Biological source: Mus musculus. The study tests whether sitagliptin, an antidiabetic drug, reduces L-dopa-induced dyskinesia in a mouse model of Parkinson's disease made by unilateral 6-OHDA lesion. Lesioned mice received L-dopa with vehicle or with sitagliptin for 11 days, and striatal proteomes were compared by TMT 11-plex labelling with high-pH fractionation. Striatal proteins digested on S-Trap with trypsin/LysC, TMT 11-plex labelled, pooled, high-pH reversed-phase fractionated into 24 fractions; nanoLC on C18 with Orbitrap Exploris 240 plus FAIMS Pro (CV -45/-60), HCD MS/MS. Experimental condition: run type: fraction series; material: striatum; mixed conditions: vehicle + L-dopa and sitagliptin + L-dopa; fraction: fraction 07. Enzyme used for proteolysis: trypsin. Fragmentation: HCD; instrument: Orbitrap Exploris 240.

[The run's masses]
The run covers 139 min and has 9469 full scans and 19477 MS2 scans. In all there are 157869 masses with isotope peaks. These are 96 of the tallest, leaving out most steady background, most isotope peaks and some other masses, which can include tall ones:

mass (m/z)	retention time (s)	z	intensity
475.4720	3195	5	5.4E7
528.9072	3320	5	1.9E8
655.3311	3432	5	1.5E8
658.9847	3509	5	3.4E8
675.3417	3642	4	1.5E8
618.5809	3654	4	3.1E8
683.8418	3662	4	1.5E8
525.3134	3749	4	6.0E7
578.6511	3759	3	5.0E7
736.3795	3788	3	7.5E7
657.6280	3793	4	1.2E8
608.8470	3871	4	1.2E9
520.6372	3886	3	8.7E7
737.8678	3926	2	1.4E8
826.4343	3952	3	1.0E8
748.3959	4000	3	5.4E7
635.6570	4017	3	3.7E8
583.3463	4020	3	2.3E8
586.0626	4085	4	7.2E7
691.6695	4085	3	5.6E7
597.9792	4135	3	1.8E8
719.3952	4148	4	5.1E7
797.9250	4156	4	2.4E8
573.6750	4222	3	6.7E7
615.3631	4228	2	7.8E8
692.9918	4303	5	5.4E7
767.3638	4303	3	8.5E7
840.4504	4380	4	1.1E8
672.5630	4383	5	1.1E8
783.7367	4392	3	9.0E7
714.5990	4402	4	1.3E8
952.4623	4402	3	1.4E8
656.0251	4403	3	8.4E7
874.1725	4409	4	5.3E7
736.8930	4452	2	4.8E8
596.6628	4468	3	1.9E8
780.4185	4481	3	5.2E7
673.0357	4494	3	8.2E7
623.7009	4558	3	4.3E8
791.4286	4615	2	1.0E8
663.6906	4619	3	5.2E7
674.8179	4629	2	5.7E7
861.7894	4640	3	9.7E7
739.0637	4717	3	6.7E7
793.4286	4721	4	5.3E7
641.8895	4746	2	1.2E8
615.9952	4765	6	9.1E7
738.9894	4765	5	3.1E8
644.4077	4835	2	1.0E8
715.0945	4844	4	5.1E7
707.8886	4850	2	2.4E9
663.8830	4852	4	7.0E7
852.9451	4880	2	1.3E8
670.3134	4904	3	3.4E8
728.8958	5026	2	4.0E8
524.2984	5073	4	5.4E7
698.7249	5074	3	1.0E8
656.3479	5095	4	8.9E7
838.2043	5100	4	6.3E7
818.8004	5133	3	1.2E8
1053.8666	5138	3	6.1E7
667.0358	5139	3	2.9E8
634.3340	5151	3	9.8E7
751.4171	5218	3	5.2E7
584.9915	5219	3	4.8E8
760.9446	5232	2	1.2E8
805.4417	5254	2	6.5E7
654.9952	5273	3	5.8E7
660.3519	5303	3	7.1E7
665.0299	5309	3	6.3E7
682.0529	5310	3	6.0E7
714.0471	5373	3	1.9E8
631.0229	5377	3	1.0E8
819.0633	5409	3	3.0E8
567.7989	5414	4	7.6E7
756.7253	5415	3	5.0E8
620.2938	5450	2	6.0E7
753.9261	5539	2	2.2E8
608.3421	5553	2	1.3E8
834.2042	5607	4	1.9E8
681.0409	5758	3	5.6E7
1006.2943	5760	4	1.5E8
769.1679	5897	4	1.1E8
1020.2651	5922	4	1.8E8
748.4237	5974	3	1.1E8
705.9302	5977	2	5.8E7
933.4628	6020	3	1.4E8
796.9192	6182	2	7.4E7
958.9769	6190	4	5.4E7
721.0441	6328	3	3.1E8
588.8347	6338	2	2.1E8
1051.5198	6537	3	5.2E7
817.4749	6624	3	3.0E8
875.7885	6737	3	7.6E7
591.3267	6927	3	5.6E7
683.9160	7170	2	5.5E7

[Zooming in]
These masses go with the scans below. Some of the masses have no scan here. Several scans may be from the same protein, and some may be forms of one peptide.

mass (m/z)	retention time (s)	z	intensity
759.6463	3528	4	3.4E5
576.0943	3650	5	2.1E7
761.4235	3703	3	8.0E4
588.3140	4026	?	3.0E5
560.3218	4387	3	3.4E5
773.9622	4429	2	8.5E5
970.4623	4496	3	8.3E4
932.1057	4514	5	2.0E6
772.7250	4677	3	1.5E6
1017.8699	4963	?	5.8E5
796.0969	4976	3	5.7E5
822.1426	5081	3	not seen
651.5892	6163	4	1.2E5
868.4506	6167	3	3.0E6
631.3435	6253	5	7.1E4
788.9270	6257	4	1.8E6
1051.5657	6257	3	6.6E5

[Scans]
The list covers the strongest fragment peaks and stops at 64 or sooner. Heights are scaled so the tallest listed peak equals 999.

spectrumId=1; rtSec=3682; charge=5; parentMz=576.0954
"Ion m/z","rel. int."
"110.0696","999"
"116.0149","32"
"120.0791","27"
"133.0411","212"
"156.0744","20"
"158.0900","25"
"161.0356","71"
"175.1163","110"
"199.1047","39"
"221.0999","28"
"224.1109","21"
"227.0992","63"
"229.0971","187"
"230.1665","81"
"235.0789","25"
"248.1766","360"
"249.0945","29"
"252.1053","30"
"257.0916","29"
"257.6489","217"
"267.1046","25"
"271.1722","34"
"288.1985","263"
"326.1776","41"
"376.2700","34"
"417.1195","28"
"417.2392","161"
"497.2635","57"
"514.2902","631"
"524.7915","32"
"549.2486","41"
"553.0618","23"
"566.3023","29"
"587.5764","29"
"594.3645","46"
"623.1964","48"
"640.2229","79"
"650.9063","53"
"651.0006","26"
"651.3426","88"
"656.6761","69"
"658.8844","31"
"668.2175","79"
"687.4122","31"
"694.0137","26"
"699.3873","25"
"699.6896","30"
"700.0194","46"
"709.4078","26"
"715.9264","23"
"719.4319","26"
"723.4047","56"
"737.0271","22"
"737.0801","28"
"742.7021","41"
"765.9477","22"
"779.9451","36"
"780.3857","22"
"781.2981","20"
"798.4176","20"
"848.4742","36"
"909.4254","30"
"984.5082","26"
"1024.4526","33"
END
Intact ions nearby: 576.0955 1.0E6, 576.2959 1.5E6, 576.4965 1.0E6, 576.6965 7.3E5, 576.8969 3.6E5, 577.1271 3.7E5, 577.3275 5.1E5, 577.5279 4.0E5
Peaks accounted for: y1 +R 175.1163 | y2 +L 288.1985 | y3 +E 417.2392 | y4 +P 514.2902 | y4++ 257.6489 | y5 +H 651.3426 | y5++ 326.1776 | y6 +E 780.3857 | y7 +E 909.4254 | y8 +D 1024.4526 | y11++ +TK(tmt)L 798.4176 | b7++ 549.2486 | b13++ 984.5082 | b13+++ 656.6761 | b14+++ +E 699.6896 | b15+++ +E 742.7021 | y1-NH3 158.0900 | y2-NH3 271.1722 | y4-NH3 497.2635 | PE-CO internal 199.1047 | PE internal 227.0992 | N(-nh3)H internal 235.0789 | EH-H2O internal 249.0945 | EH internal 267.1046 | TK(tmt)LD internal 687.4122 | imm. H 110.0696 | imm. C(cam) 133.0411 | whole tag 230.1665 | b14+++ M+1 700.0194
Shortlist:
1. (tmt)-C(cam)IC(cam)N(-nh3)HLSLATK(tmt)LDEEHPELR	70%
2. other	30%
Source protein: Secernin-1 (Scrn1, Q9CZC8), if the peptide is right

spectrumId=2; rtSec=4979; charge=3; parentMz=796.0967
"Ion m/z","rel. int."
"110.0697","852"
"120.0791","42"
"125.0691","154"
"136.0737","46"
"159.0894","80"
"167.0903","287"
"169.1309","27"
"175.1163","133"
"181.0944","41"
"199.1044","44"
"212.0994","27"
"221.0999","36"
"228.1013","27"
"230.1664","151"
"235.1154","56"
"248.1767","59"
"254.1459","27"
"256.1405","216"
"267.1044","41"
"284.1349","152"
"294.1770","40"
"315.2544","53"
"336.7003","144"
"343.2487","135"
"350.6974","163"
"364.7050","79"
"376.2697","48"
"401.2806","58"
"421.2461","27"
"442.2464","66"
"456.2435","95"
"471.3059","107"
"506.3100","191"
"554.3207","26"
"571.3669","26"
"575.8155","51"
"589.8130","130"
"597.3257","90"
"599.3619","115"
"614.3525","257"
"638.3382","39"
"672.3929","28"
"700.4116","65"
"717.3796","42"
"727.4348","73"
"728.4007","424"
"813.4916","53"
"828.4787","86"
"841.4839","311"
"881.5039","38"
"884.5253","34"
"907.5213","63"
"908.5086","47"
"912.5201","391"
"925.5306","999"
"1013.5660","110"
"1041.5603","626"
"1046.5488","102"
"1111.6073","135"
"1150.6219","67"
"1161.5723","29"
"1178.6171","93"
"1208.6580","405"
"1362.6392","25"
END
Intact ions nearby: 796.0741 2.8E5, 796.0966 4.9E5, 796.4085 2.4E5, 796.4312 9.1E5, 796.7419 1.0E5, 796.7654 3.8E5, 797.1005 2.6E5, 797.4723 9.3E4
Peaks accounted for: y1 +R 175.1163 | y6 614.3525 | y7 +L 727.4348 | y8 +T 828.4787 | y9 +P 925.5306 | y10 +W 1111.6073 | y11 +P 1208.6580 | b1 +(tmt)-L 343.2487 | b2 +Q 471.3059 | b3 +Q 599.3619 | b4 +E 728.4007 | b5 +L 841.4839 | b6 +A 912.5201 | b7 +E 1041.5603 | b8 +H 1178.6171 | b8++ 589.8130 | b9++ +P 638.3382 | y6-NH3 597.3257 | y9-H2O 907.5213 | y9-NH3 908.5086 | a1 315.2544 | a3 571.3669 | a4 700.4116 | a5 813.4916 | a6 884.5253 | a7 1013.5660 | a8 1150.6219 | PT-H2O internal 181.0944 | PT internal 199.1044 | HP internal 235.1154 | PVG internal 254.1459 | PW-CO internal 256.1405 | EH internal 267.1044 | PW internal 284.1349 | imm. H 110.0697 | imm. W 159.0894 | whole tag 230.1664
Shortlist:
1. (tmt)-LQQELAEHPWPTLPVGSVR	99%
Source protein: Polyamine-transporting ATPase 13A2 (Atp13a2, Q9CTG6)

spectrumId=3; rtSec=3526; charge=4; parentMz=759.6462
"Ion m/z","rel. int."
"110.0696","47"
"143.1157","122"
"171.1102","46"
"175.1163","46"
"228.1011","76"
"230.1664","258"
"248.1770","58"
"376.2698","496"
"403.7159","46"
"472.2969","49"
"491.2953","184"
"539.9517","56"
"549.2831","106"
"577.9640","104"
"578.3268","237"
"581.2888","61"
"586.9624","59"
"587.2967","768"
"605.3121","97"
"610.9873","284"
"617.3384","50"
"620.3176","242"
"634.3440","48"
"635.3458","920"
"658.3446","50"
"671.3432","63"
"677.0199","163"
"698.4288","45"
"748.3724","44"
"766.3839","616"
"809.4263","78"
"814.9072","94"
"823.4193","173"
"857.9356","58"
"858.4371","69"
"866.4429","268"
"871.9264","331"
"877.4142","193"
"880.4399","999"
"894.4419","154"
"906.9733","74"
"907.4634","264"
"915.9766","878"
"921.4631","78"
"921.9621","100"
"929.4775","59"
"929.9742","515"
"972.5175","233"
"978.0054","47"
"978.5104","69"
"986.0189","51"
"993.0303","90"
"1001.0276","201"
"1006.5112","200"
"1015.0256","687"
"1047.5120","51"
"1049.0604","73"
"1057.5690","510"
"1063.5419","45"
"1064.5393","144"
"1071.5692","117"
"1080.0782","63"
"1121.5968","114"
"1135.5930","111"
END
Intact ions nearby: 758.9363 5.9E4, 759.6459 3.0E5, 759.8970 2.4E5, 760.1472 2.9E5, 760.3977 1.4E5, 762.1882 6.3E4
Peaks accounted for: y1 +K(tmt) 376.2698 | y2 +N(deam) 491.2953 | y3 +S 578.3268 | y4 +G 635.3458 | y5 +M 766.3839 | y6 +Q 894.4419 | y8 +GL 1064.5393 | b5++ 403.7159 | b12++ 823.4193 | b12+++ 549.2831 | b13++ +N 880.4399 | b13+++ 587.2967 | b14++ +V 929.9742 | b14+++ 620.3176 | b16++ +IG 1015.0256 | b16+++ 677.0199 | b17++ +L 1071.5692 | b18++ +Q 1135.5930 | y4-H2O 617.3384 | y5-H2O 748.3724 | y6-NH3 877.4142 | y8-NH3 1047.5120 | y16-NH3++ 978.5104 | b9-NH3++ 658.3446 | b12-NH3++ 814.9072 | b13-NH3++ 871.9264 | b14-NH3++ 921.4631 | b15-NH3++ 978.0054 | b16-NH3++ 1006.5112 | IG-CO internal 143.1157 | IG internal 171.1102 | whole tag 230.1664 | b14-NH3++ M+1 921.9621
Shortlist:
1. (tmt)-RGFSEEQLRQGQNVIGLQMGSN(deam)K(tmt)	99%
Source protein: Transgelin-3 (Tagln3, Q9R1Q8)

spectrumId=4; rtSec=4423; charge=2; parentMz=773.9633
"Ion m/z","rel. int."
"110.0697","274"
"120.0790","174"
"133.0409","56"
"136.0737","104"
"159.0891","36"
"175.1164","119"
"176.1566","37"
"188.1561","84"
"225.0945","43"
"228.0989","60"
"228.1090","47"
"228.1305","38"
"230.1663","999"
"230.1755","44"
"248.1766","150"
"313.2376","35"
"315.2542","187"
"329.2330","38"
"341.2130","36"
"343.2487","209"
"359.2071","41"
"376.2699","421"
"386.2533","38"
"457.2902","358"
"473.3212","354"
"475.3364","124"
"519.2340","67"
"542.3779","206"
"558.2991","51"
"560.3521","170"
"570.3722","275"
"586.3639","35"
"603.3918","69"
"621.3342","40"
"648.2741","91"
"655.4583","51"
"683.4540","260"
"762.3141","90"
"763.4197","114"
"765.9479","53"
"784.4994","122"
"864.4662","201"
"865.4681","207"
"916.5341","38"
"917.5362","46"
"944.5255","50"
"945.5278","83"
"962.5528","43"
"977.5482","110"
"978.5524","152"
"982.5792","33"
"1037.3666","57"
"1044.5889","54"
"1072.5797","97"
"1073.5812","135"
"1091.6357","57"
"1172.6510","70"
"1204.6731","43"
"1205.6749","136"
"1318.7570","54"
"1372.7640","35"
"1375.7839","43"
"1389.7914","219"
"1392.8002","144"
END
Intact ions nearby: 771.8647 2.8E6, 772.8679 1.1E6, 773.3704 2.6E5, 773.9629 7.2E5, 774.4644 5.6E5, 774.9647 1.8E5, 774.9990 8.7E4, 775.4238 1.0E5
Peaks accounted for: y1 +K(tmt) 376.2699 | y2 +V 475.3364 | y3 +Q 603.3918 | y4 +C(cam) 763.4197 | y5 +T 864.4662 | y6 +L 977.5482 | y8 +NL 1204.6731 | b1 +(tmt)-L 343.2487 | b2 +N 457.2902 | b3 +L 570.3722 | b4 +L 683.4540 | b5 +T 784.4994 | b6 +C(cam) 944.5255 | b7 +Q 1072.5797 | y3-NH3 586.3639 | a1 315.2542 | a3 542.3779 | a4 655.4583 | a6 916.5341 | a7 1044.5889 | NLL internal 341.2130 | imm. C(cam) 133.0409 | whole tag 230.1663 | y5 M+1 865.4681
Shortlist:
1. (tmt)-LNLLTC(cam)QVK(tmt)	99%
Source protein: Arf-GAP with SH3 domain, ANK repeat and PH domain-containing protein 1 (Asap1, Q9QWY8) (or a close relative)

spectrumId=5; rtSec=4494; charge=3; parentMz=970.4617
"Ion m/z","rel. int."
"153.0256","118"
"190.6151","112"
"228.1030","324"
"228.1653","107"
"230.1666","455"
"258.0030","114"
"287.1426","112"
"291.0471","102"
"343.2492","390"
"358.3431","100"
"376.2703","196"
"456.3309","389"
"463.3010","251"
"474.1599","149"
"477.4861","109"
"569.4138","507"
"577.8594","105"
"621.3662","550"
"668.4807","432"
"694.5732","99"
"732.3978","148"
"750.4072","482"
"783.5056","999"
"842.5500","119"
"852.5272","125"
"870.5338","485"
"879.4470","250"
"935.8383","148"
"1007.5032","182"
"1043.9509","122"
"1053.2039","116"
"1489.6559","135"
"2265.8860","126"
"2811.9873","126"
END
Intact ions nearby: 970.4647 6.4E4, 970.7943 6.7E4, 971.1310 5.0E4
Peaks accounted for: y1 +K(tmt) 376.2703 | y2 +S 463.3010 | y4 +GT 621.3662 | y5 +E 750.4072 | y6 +E 879.4470 | y7 +Q 1007.5032 | b1 +(tmt)-I 343.2492 | b2 +L 456.3309 | b3 +L 569.4138 | b4 +V 668.4807 | b5 +D 783.5056 | b6 +S 870.5338 | y5-H2O 732.3978 | b6-H2O 852.5272 | PGM(ox)GD internal 474.1599 | whole tag 230.1666
Shortlist:
1. (tmt)-ILLVDSPGM(ox)GDGEDEQQEEGTSK(tmt) with an M+1 precursor	80%
2. (tmt)-ILLVDSP(ox)GMGDGEDEQQEEGTSK(tmt) with an M+1 precursor	20%
Source protein: General transcription factor 3C polypeptide 4 (Gtf3c4, Q8BMQ2)

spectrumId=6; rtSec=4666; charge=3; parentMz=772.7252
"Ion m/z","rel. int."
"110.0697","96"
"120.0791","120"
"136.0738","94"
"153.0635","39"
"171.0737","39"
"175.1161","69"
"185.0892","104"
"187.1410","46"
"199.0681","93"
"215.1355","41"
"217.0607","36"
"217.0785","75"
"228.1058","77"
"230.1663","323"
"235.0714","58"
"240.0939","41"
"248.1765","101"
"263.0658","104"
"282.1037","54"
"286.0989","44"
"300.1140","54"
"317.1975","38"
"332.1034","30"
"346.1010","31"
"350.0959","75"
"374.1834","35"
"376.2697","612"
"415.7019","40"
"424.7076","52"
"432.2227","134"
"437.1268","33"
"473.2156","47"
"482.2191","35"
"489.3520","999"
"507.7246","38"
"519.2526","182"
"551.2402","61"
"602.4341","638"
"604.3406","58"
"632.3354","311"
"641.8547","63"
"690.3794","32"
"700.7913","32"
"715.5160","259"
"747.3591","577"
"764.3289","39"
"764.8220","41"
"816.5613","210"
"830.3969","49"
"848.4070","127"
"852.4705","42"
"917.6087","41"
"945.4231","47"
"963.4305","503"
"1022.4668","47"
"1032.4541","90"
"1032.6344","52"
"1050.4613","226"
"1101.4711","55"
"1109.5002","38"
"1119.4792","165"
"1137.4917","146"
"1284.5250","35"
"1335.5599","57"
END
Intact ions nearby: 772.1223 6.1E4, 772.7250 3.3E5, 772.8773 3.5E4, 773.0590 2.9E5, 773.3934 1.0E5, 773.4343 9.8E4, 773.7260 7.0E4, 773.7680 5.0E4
Peaks accounted for: y1 +K(tmt) 376.2697 | y2 +L 489.3520 | y3 +I 602.4341 | y4 +L 715.5160 | y5 +T 816.5613 | y6 +T 917.6087 | y7 +D 1032.6344 | b1 +(tmt)-S 317.1975 | b2 +D 432.2227 | b3 +S 519.2526 | b4 +L 632.3354 | b5 +D 747.3591 | b6 +T 848.4070 | b7 +D 963.4305 | b8 +S 1050.4613 | b9 +S 1137.4917 | b10 +M(ox) 1284.5250 | b6-H2O 830.3969 | b7-H2O 945.4231 | b8-H2O 1032.4541 | b9-H2O 1119.4792 | b11-CH4SO 1335.5599 | a4 604.3406 | a8 1022.4668 | a9 1109.5002 | TL-CO internal 187.1410 | DT-H2O internal 199.0681 | TL internal 215.1355 | SM(ox)-H2O internal 217.0607 | DT internal 217.0785 | SM(ox) internal 235.0714 | M(ox)D internal 263.0658 | DTD internal 332.1034 | SM(ox)D internal 350.0959 | DSSM(ox) internal 437.1268 | whole tag 230.1663
Shortlist:
1. (tmt)-SDSLDTDSSM(ox)DTTLILK(tmt)	99%
Source protein: Centrosomal protein of 170 kDa (Cep170, Q6A065)

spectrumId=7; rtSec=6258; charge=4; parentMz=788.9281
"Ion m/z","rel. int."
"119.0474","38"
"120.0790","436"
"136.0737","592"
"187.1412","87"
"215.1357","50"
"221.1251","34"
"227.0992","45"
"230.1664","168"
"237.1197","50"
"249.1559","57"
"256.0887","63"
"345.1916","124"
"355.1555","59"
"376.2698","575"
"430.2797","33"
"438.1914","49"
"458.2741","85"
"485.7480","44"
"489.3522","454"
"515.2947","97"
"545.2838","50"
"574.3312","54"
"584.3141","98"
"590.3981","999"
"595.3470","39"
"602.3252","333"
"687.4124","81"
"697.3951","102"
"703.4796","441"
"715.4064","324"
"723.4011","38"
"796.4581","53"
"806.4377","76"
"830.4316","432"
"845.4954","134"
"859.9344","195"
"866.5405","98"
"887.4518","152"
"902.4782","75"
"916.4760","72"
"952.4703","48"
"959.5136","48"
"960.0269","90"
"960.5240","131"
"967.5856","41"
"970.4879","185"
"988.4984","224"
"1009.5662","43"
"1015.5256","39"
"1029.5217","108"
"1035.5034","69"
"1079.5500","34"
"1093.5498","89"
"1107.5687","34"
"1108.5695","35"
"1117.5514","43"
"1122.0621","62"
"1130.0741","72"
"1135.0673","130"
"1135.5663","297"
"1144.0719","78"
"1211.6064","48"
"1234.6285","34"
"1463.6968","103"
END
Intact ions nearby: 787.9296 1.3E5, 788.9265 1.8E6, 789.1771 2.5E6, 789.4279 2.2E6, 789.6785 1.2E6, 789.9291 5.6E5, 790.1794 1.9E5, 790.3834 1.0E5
Peaks accounted for: y1 +K(tmt) 376.2698 | y2 +L 489.3522 | y3 +T 590.3981 | y4 +I 703.4796 | y5 +Y 866.5405 | y6 +T 967.5856 | y12++ 845.4954 | y14++ +ND 960.0269 | y15++ +V 1009.5662 | b1 +(tmt)-D 345.1916 | b2 +L 458.2741 | b3 +G 515.2947 | b4 +S 602.3252 | b5 +L 715.4064 | b6 +N(deam) 830.4316 | b7 +G 887.4518 | b8 +T 988.4984 | b9 +F 1135.5663 | b10 +V 1234.6285 | b12 +ND 1463.6968 | b14++ +VR 859.9344 | b15++ +I 916.4760 | b17++ +PE 1029.5217 | b18++ +Q 1093.5498 | b19++ +T 1144.0719 | b4-H2O 584.3141 | b5-H2O 697.3951 | b8-H2O 970.4879 | b9-H2O 1117.5514 | b19-H2O++ 1135.0673 | a2 430.2797 | a4 574.3312 | a5 687.4124 | a9 1107.5687 | IT-CO internal 187.1412 | IT internal 215.1357 | PE internal 227.0992 | PEQ internal 355.1555 | imm. F 120.0790 | imm. Y 136.0737 | whole tag 230.1664 | y14++ M+1 960.5240 | a9 M+1 1108.5695
Shortlist:
1. (tmt)-DLGSLN(deam)GTFVNDVRIPEQTYITLK(tmt)	99%
Source protein: Centrosomal protein of 170 kDa (Cep170, Q6A065)

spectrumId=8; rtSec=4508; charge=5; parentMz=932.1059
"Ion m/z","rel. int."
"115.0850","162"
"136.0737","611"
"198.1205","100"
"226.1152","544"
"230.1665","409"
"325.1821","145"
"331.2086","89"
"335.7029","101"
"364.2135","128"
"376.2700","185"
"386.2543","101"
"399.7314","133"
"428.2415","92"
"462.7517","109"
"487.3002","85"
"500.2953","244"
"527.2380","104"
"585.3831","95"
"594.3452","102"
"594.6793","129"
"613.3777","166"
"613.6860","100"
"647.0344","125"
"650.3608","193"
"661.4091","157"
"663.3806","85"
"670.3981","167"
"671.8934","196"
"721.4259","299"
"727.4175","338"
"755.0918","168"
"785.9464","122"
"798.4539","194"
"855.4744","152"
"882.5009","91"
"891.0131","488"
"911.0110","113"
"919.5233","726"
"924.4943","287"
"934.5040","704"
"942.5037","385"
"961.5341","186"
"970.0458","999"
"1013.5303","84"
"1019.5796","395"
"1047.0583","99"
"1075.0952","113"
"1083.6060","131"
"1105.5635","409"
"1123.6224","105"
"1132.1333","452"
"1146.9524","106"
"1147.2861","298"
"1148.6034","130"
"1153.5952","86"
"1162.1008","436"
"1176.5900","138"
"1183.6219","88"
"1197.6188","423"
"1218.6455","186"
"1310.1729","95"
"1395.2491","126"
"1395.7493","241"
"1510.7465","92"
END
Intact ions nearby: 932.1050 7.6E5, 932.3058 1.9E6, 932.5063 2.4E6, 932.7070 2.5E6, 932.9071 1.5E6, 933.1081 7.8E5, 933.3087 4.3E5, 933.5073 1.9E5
Peaks accounted for: y1 +K(tmt) 376.2700 | y3 +ER 661.4091 | y3++ 331.2086 | y9++ 671.8934 | y10++ +V 721.4259 | y11++ +E 785.9464 | y13++ +PI 891.0131 | y13+++ 594.3452 | y14++ +G 919.5233 | y15++ +T 970.0458 | y15+++ 647.0344 | y16++ +V 1019.5796 | y17++ +Q 1083.6060 | y18++ +P 1132.1333 | y18+++ 755.0918 | y23++ 1395.2491 | y26+++ +YEK(tmt) 1146.9524 | b2 +(tmt)-GV 386.2543 | b3 +N 500.2953 | b4 +I 613.3777 | b5 +G 670.3981 | b6 +G 727.4175 | b7 +A 798.4539 | b8 +G 855.4744 | b9 +S 942.5037 | b10 +Y 1105.5635 | b11 +I 1218.6455 | b13 +YE 1510.7465 | b14++ +K(tmt) 934.5040 | b16++ +PQ 1047.0583 | b18++ +TE 1162.1008 | b19++ +A 1197.6188 | b21++ +PQ 1310.1729 | y9-NH3++ 663.3806 | y13-NH3++ 882.5009 | y14-NH3++ 911.0110 | y15-NH3++ 961.5341 | y17-NH3++ 1075.0952 | y18-NH3++ 1123.6224 | b9-H2O 924.4943 | b18-NH3++ 1153.5952 | a4 585.3831 | PQ-CO internal 198.1205 | PQ internal 226.1152 | PQV internal 325.1821 | EK(tmt) internal 487.3002 | SYIY internal 527.2380 | YEK(tmt) internal 650.3608 | imm. Y 136.0737 | whole tag 230.1665 | y13+++ M+1 594.6793 | y26+++ M+1 1147.2861 | y23++ M+1 1395.7493
Shortlist:
1. (tmt)-GVNIGGAGSYIYEK(tmt)PQTEAPQVTGPIEVPVVRTEERK(tmt)	99%
Source protein: Cysteine-rich protein 2 (Crip2, Q9DCT8)

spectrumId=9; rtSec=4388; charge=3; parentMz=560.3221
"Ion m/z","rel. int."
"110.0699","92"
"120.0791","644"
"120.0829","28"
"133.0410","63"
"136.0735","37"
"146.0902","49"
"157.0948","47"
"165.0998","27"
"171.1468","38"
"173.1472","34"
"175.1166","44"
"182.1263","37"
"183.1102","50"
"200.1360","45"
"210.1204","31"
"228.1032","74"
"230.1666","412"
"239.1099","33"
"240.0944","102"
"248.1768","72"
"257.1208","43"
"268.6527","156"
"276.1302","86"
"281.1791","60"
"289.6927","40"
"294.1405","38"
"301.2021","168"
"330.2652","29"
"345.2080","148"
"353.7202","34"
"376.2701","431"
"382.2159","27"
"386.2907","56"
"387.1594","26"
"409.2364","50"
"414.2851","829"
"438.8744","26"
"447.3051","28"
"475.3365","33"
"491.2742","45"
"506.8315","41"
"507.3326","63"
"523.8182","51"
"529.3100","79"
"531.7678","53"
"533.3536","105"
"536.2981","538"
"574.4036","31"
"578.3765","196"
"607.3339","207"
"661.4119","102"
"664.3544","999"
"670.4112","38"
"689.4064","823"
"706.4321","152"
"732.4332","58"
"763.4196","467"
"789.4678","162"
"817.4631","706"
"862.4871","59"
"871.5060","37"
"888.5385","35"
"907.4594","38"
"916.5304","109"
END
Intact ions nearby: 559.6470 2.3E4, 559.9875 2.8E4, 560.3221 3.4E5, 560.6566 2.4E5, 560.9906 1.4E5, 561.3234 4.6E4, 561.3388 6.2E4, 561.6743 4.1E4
Peaks accounted for: y1 +K(tmt) 376.2701 | y2 +C(cam) 536.2981 | y2++ 268.6527 | y3 +A 607.3339 | y4 +G 664.3544 | y5 +V 763.4196 | y5++ 382.2159 | y6 +V 862.4871 | b1 +(tmt)-A 301.2021 | b2 +L 414.2851 | b4 +FQ 689.4064 | b5 +Q 817.4631 | b6 +V 916.5304 | a2 386.2907 | a3 533.3536 | a4 661.4119 | a5 789.4678 | a6 888.5385 | VG internal 157.0948 | QQ internal 257.1208 | FQ internal 276.1302 | imm. F 120.0791 | imm. C(cam) 133.0410 | whole tag 230.1666
Shortlist:
1. (tmt)-ALFQQVVGAC(cam)K(tmt)	99%
Source protein: Dedicator of cytokinesis protein 3 (Dock3, Q8CIQ7)

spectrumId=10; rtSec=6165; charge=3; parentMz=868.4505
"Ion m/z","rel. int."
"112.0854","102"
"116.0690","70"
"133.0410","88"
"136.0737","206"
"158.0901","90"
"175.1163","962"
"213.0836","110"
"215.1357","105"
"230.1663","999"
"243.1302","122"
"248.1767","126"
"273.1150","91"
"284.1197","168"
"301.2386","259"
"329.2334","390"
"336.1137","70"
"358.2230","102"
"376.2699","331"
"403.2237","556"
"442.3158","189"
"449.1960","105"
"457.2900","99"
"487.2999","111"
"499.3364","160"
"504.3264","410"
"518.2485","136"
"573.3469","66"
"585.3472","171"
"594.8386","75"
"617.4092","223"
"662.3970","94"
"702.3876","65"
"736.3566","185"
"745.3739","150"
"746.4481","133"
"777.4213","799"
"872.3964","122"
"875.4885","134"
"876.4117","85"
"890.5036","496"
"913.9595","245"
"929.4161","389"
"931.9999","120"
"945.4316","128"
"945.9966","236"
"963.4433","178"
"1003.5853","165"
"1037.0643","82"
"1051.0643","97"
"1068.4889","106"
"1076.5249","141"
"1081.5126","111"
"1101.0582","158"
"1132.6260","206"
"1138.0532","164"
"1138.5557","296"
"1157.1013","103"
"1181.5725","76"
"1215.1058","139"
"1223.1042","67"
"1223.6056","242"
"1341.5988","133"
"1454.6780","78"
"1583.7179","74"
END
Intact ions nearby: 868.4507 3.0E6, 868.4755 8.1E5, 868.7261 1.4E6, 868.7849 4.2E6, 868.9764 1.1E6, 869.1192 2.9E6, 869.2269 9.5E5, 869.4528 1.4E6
Peaks accounted for: y1 +R 175.1163 | y3 +LD 403.2237 | y4 +D 518.2485 | y7 +PQE 872.3964 | y8 +G 929.4161 | y12++ 736.3566 | y15++ +LLE 913.9595 | y18++ +GYD 1081.5126 | y19++ +L 1138.0532 | b1 +(tmt)-V 329.2334 | b2 +L 442.3158 | b3 +G 499.3364 | b4 +Y 662.3970 | b5 +D 777.4213 | b6 +L 890.5036 | b7 +L 1003.5853 | b8 +E 1132.6260 | b17++ 1101.0582 | b19++ +LD 1215.1058 | y1-NH3 158.0901 | y2-NH3 273.1150 | y9-NH3 1068.4889 | y10-NH3 1181.5725 | y11-NH3 1341.5988 | y12-NH3 1454.6780 | y13-NH3 1583.7179 | a1 301.2386 | LE-CO internal 215.1357 | LE internal 243.1302 | GYD internal 336.1137 | LGYD internal 449.1960 | imm. R-NH3 112.0854 | imm. C(cam) 133.0410 | imm. Y 136.0737 | whole tag 230.1663 | y19++ M+1 1138.5557
Shortlist:
1. (tmt)-VLGYDLLELC(cam)LRGPQEDLDR	99%
Source protein: Malonyl-CoA-acyl carrier protein transacylase, mitochondrial (Mcat, Q8R3F5)

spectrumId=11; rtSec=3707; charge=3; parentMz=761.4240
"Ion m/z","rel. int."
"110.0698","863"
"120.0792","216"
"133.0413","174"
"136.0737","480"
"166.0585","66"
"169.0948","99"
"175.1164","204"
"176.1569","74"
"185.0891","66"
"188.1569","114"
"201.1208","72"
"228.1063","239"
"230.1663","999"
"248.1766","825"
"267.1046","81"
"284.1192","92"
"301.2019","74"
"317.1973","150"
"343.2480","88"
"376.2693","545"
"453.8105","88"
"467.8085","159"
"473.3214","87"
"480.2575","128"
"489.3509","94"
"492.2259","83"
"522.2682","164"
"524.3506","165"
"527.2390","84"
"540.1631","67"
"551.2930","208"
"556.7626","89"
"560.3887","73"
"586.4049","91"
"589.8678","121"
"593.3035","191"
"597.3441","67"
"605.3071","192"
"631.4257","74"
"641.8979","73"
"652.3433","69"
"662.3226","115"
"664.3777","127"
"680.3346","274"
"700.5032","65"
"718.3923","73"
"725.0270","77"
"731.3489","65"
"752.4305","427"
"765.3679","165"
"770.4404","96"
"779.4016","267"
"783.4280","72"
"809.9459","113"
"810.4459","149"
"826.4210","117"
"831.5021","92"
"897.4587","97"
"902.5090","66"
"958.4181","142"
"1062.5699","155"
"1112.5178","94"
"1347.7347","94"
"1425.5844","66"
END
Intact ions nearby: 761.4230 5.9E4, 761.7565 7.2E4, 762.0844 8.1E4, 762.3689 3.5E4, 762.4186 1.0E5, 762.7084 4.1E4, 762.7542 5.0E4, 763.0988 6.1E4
Peaks accounted for: y1 +K(tmt) 376.2693 | y2 +L 489.3509 | y3 +A 560.3887 | y4 +A 631.4257 | y6 +AE 831.5021 | y10++ 752.4305 | y11++ +N(deam) 809.9459 | b1 +(tmt)-S 317.1973 | b2 +Y 480.2575 | b3 +A 551.2930 | b4 +L 664.3777 | b5 +N(deam) 779.4016 | b7++ +GK(tmt) 597.3441 | b11++ 826.4210 | b13++ +AA 897.4587 | imm. Y 136.0737 | whole tag 230.1663 | y11++ M+1 810.4459
Shortlist:
1. (tmt)-SYALN(deam)GK(tmt)EEAEAALK(tmt)	99%
Source protein: Regulator of microtubule dynamics protein 3 (Rmdn3, Q3UJU9)

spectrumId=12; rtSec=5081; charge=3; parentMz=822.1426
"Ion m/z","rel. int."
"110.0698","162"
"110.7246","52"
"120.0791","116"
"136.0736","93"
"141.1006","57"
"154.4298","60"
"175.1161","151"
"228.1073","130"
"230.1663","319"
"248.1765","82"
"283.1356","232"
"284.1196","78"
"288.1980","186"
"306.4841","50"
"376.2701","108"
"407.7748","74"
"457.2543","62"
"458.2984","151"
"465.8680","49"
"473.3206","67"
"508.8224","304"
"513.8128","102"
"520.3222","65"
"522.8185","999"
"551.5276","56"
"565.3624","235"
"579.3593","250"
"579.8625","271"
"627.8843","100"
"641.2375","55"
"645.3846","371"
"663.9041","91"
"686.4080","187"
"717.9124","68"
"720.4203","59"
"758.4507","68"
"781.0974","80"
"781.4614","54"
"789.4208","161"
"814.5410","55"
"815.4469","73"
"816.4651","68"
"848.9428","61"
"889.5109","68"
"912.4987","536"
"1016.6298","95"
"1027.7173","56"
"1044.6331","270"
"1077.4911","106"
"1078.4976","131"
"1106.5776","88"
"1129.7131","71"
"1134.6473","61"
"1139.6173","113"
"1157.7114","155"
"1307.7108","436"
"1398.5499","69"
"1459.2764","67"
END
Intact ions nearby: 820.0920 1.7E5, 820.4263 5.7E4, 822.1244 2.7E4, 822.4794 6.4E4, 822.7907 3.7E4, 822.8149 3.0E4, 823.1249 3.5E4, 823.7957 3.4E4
Peaks accounted for: y1 +R 175.1161 | y2 +I 288.1980 | y6 686.4080 | y7 +E 815.4469 | y8 +P 912.4987 | y10 +NL 1139.6173 | y12 +PA 1307.7108 | b4 814.5410 | b4++ 407.7748 | b5++ +T 458.2984 | b6 +E 1044.6331 | b6++ 522.8185 | b7 +I 1157.7114 | b7++ 579.3593 | b8++ +P 627.8843 | b10++ +AN 720.4203 | b6-H2O++ 513.8128 | a6 1016.6298 | a7 1129.7131 | p-NH3+++ 816.4651 | PAN internal 283.1356 | PEG internal 284.1196 | whole tag 230.1663 | b7++ M+1 579.8625
Shortlist:
1. (tmt)-GK(tmt)GLTEIPANLPEGIVEIR	99%
Source protein: Slit homolog 3 protein (Slit3, Q9WVB4)

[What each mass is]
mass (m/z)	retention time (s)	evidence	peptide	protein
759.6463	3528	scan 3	(tmt)-RGFSEEQLRQGQNVIGLQMGSN(deam)K(tmt)	Tagln3
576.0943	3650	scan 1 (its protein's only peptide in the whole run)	(tmt)-C(cam)IC(cam)N(-nh3)HLSLATK(tmt)LDEEHPELR (uncertain)	Scrn1, if the peptide is right (rests on one peptide)
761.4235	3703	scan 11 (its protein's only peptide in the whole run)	(tmt)-SYALN(deam)GK(tmt)EEAEAALK(tmt)	Rmdn3 (rests on one peptide)
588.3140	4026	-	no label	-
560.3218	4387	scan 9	(tmt)-ALFQQVVGAC(cam)K(tmt)	Dock3
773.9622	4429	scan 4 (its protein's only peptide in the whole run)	(tmt)-LNLLTC(cam)QVK(tmt)	Asap1 (or a close relative) (rests on one peptide)
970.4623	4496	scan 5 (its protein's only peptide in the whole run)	(tmt)-ILLVDSPGM(ox)GDGEDEQQEEGTSK(tmt) with an M+1 precursor (site uncertain)	Gtf3c4 (rests on one peptide)
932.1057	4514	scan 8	(tmt)-GVNIGGAGSYIYEK(tmt)PQTEAPQVTGPIEVPVVRTEERK(tmt)	Crip2
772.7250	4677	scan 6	(tmt)-SDSLDTDSSM(ox)DTTLILK(tmt)	Cep170
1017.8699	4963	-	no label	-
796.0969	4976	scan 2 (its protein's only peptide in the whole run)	(tmt)-LQQELAEHPWPTLPVGSVR	Atp13a2 (rests on one peptide)
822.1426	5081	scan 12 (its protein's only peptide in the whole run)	(tmt)-GK(tmt)GLTEIPANLPEGIVEIR	Slit3 (rests on one peptide)
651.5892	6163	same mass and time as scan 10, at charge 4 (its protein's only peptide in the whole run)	(tmt)-VLGYDLLELC(cam)LRGPQEDLDR	Mcat (rests on one peptide)
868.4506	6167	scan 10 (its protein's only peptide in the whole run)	(tmt)-VLGYDLLELC(cam)LRGPQEDLDR	Mcat (rests on one peptide)
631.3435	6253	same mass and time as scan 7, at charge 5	(tmt)-DLGSLN(deam)GTFVNDVRIPEQTYITLK(tmt)	Cep170
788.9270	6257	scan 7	(tmt)-DLGSLN(deam)GTFVNDVRIPEQTYITLK(tmt)	Cep170
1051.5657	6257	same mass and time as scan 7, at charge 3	(tmt)-DLGSLN(deam)GTFVNDVRIPEQTYITLK(tmt)	Cep170

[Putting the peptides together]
- Scans 6 and 7: 2 peptides of Centrosomal protein of 170 kDa (Cep170, Q6A065). These scans cover residues 59-82 and 870-886 of its 1588 residues.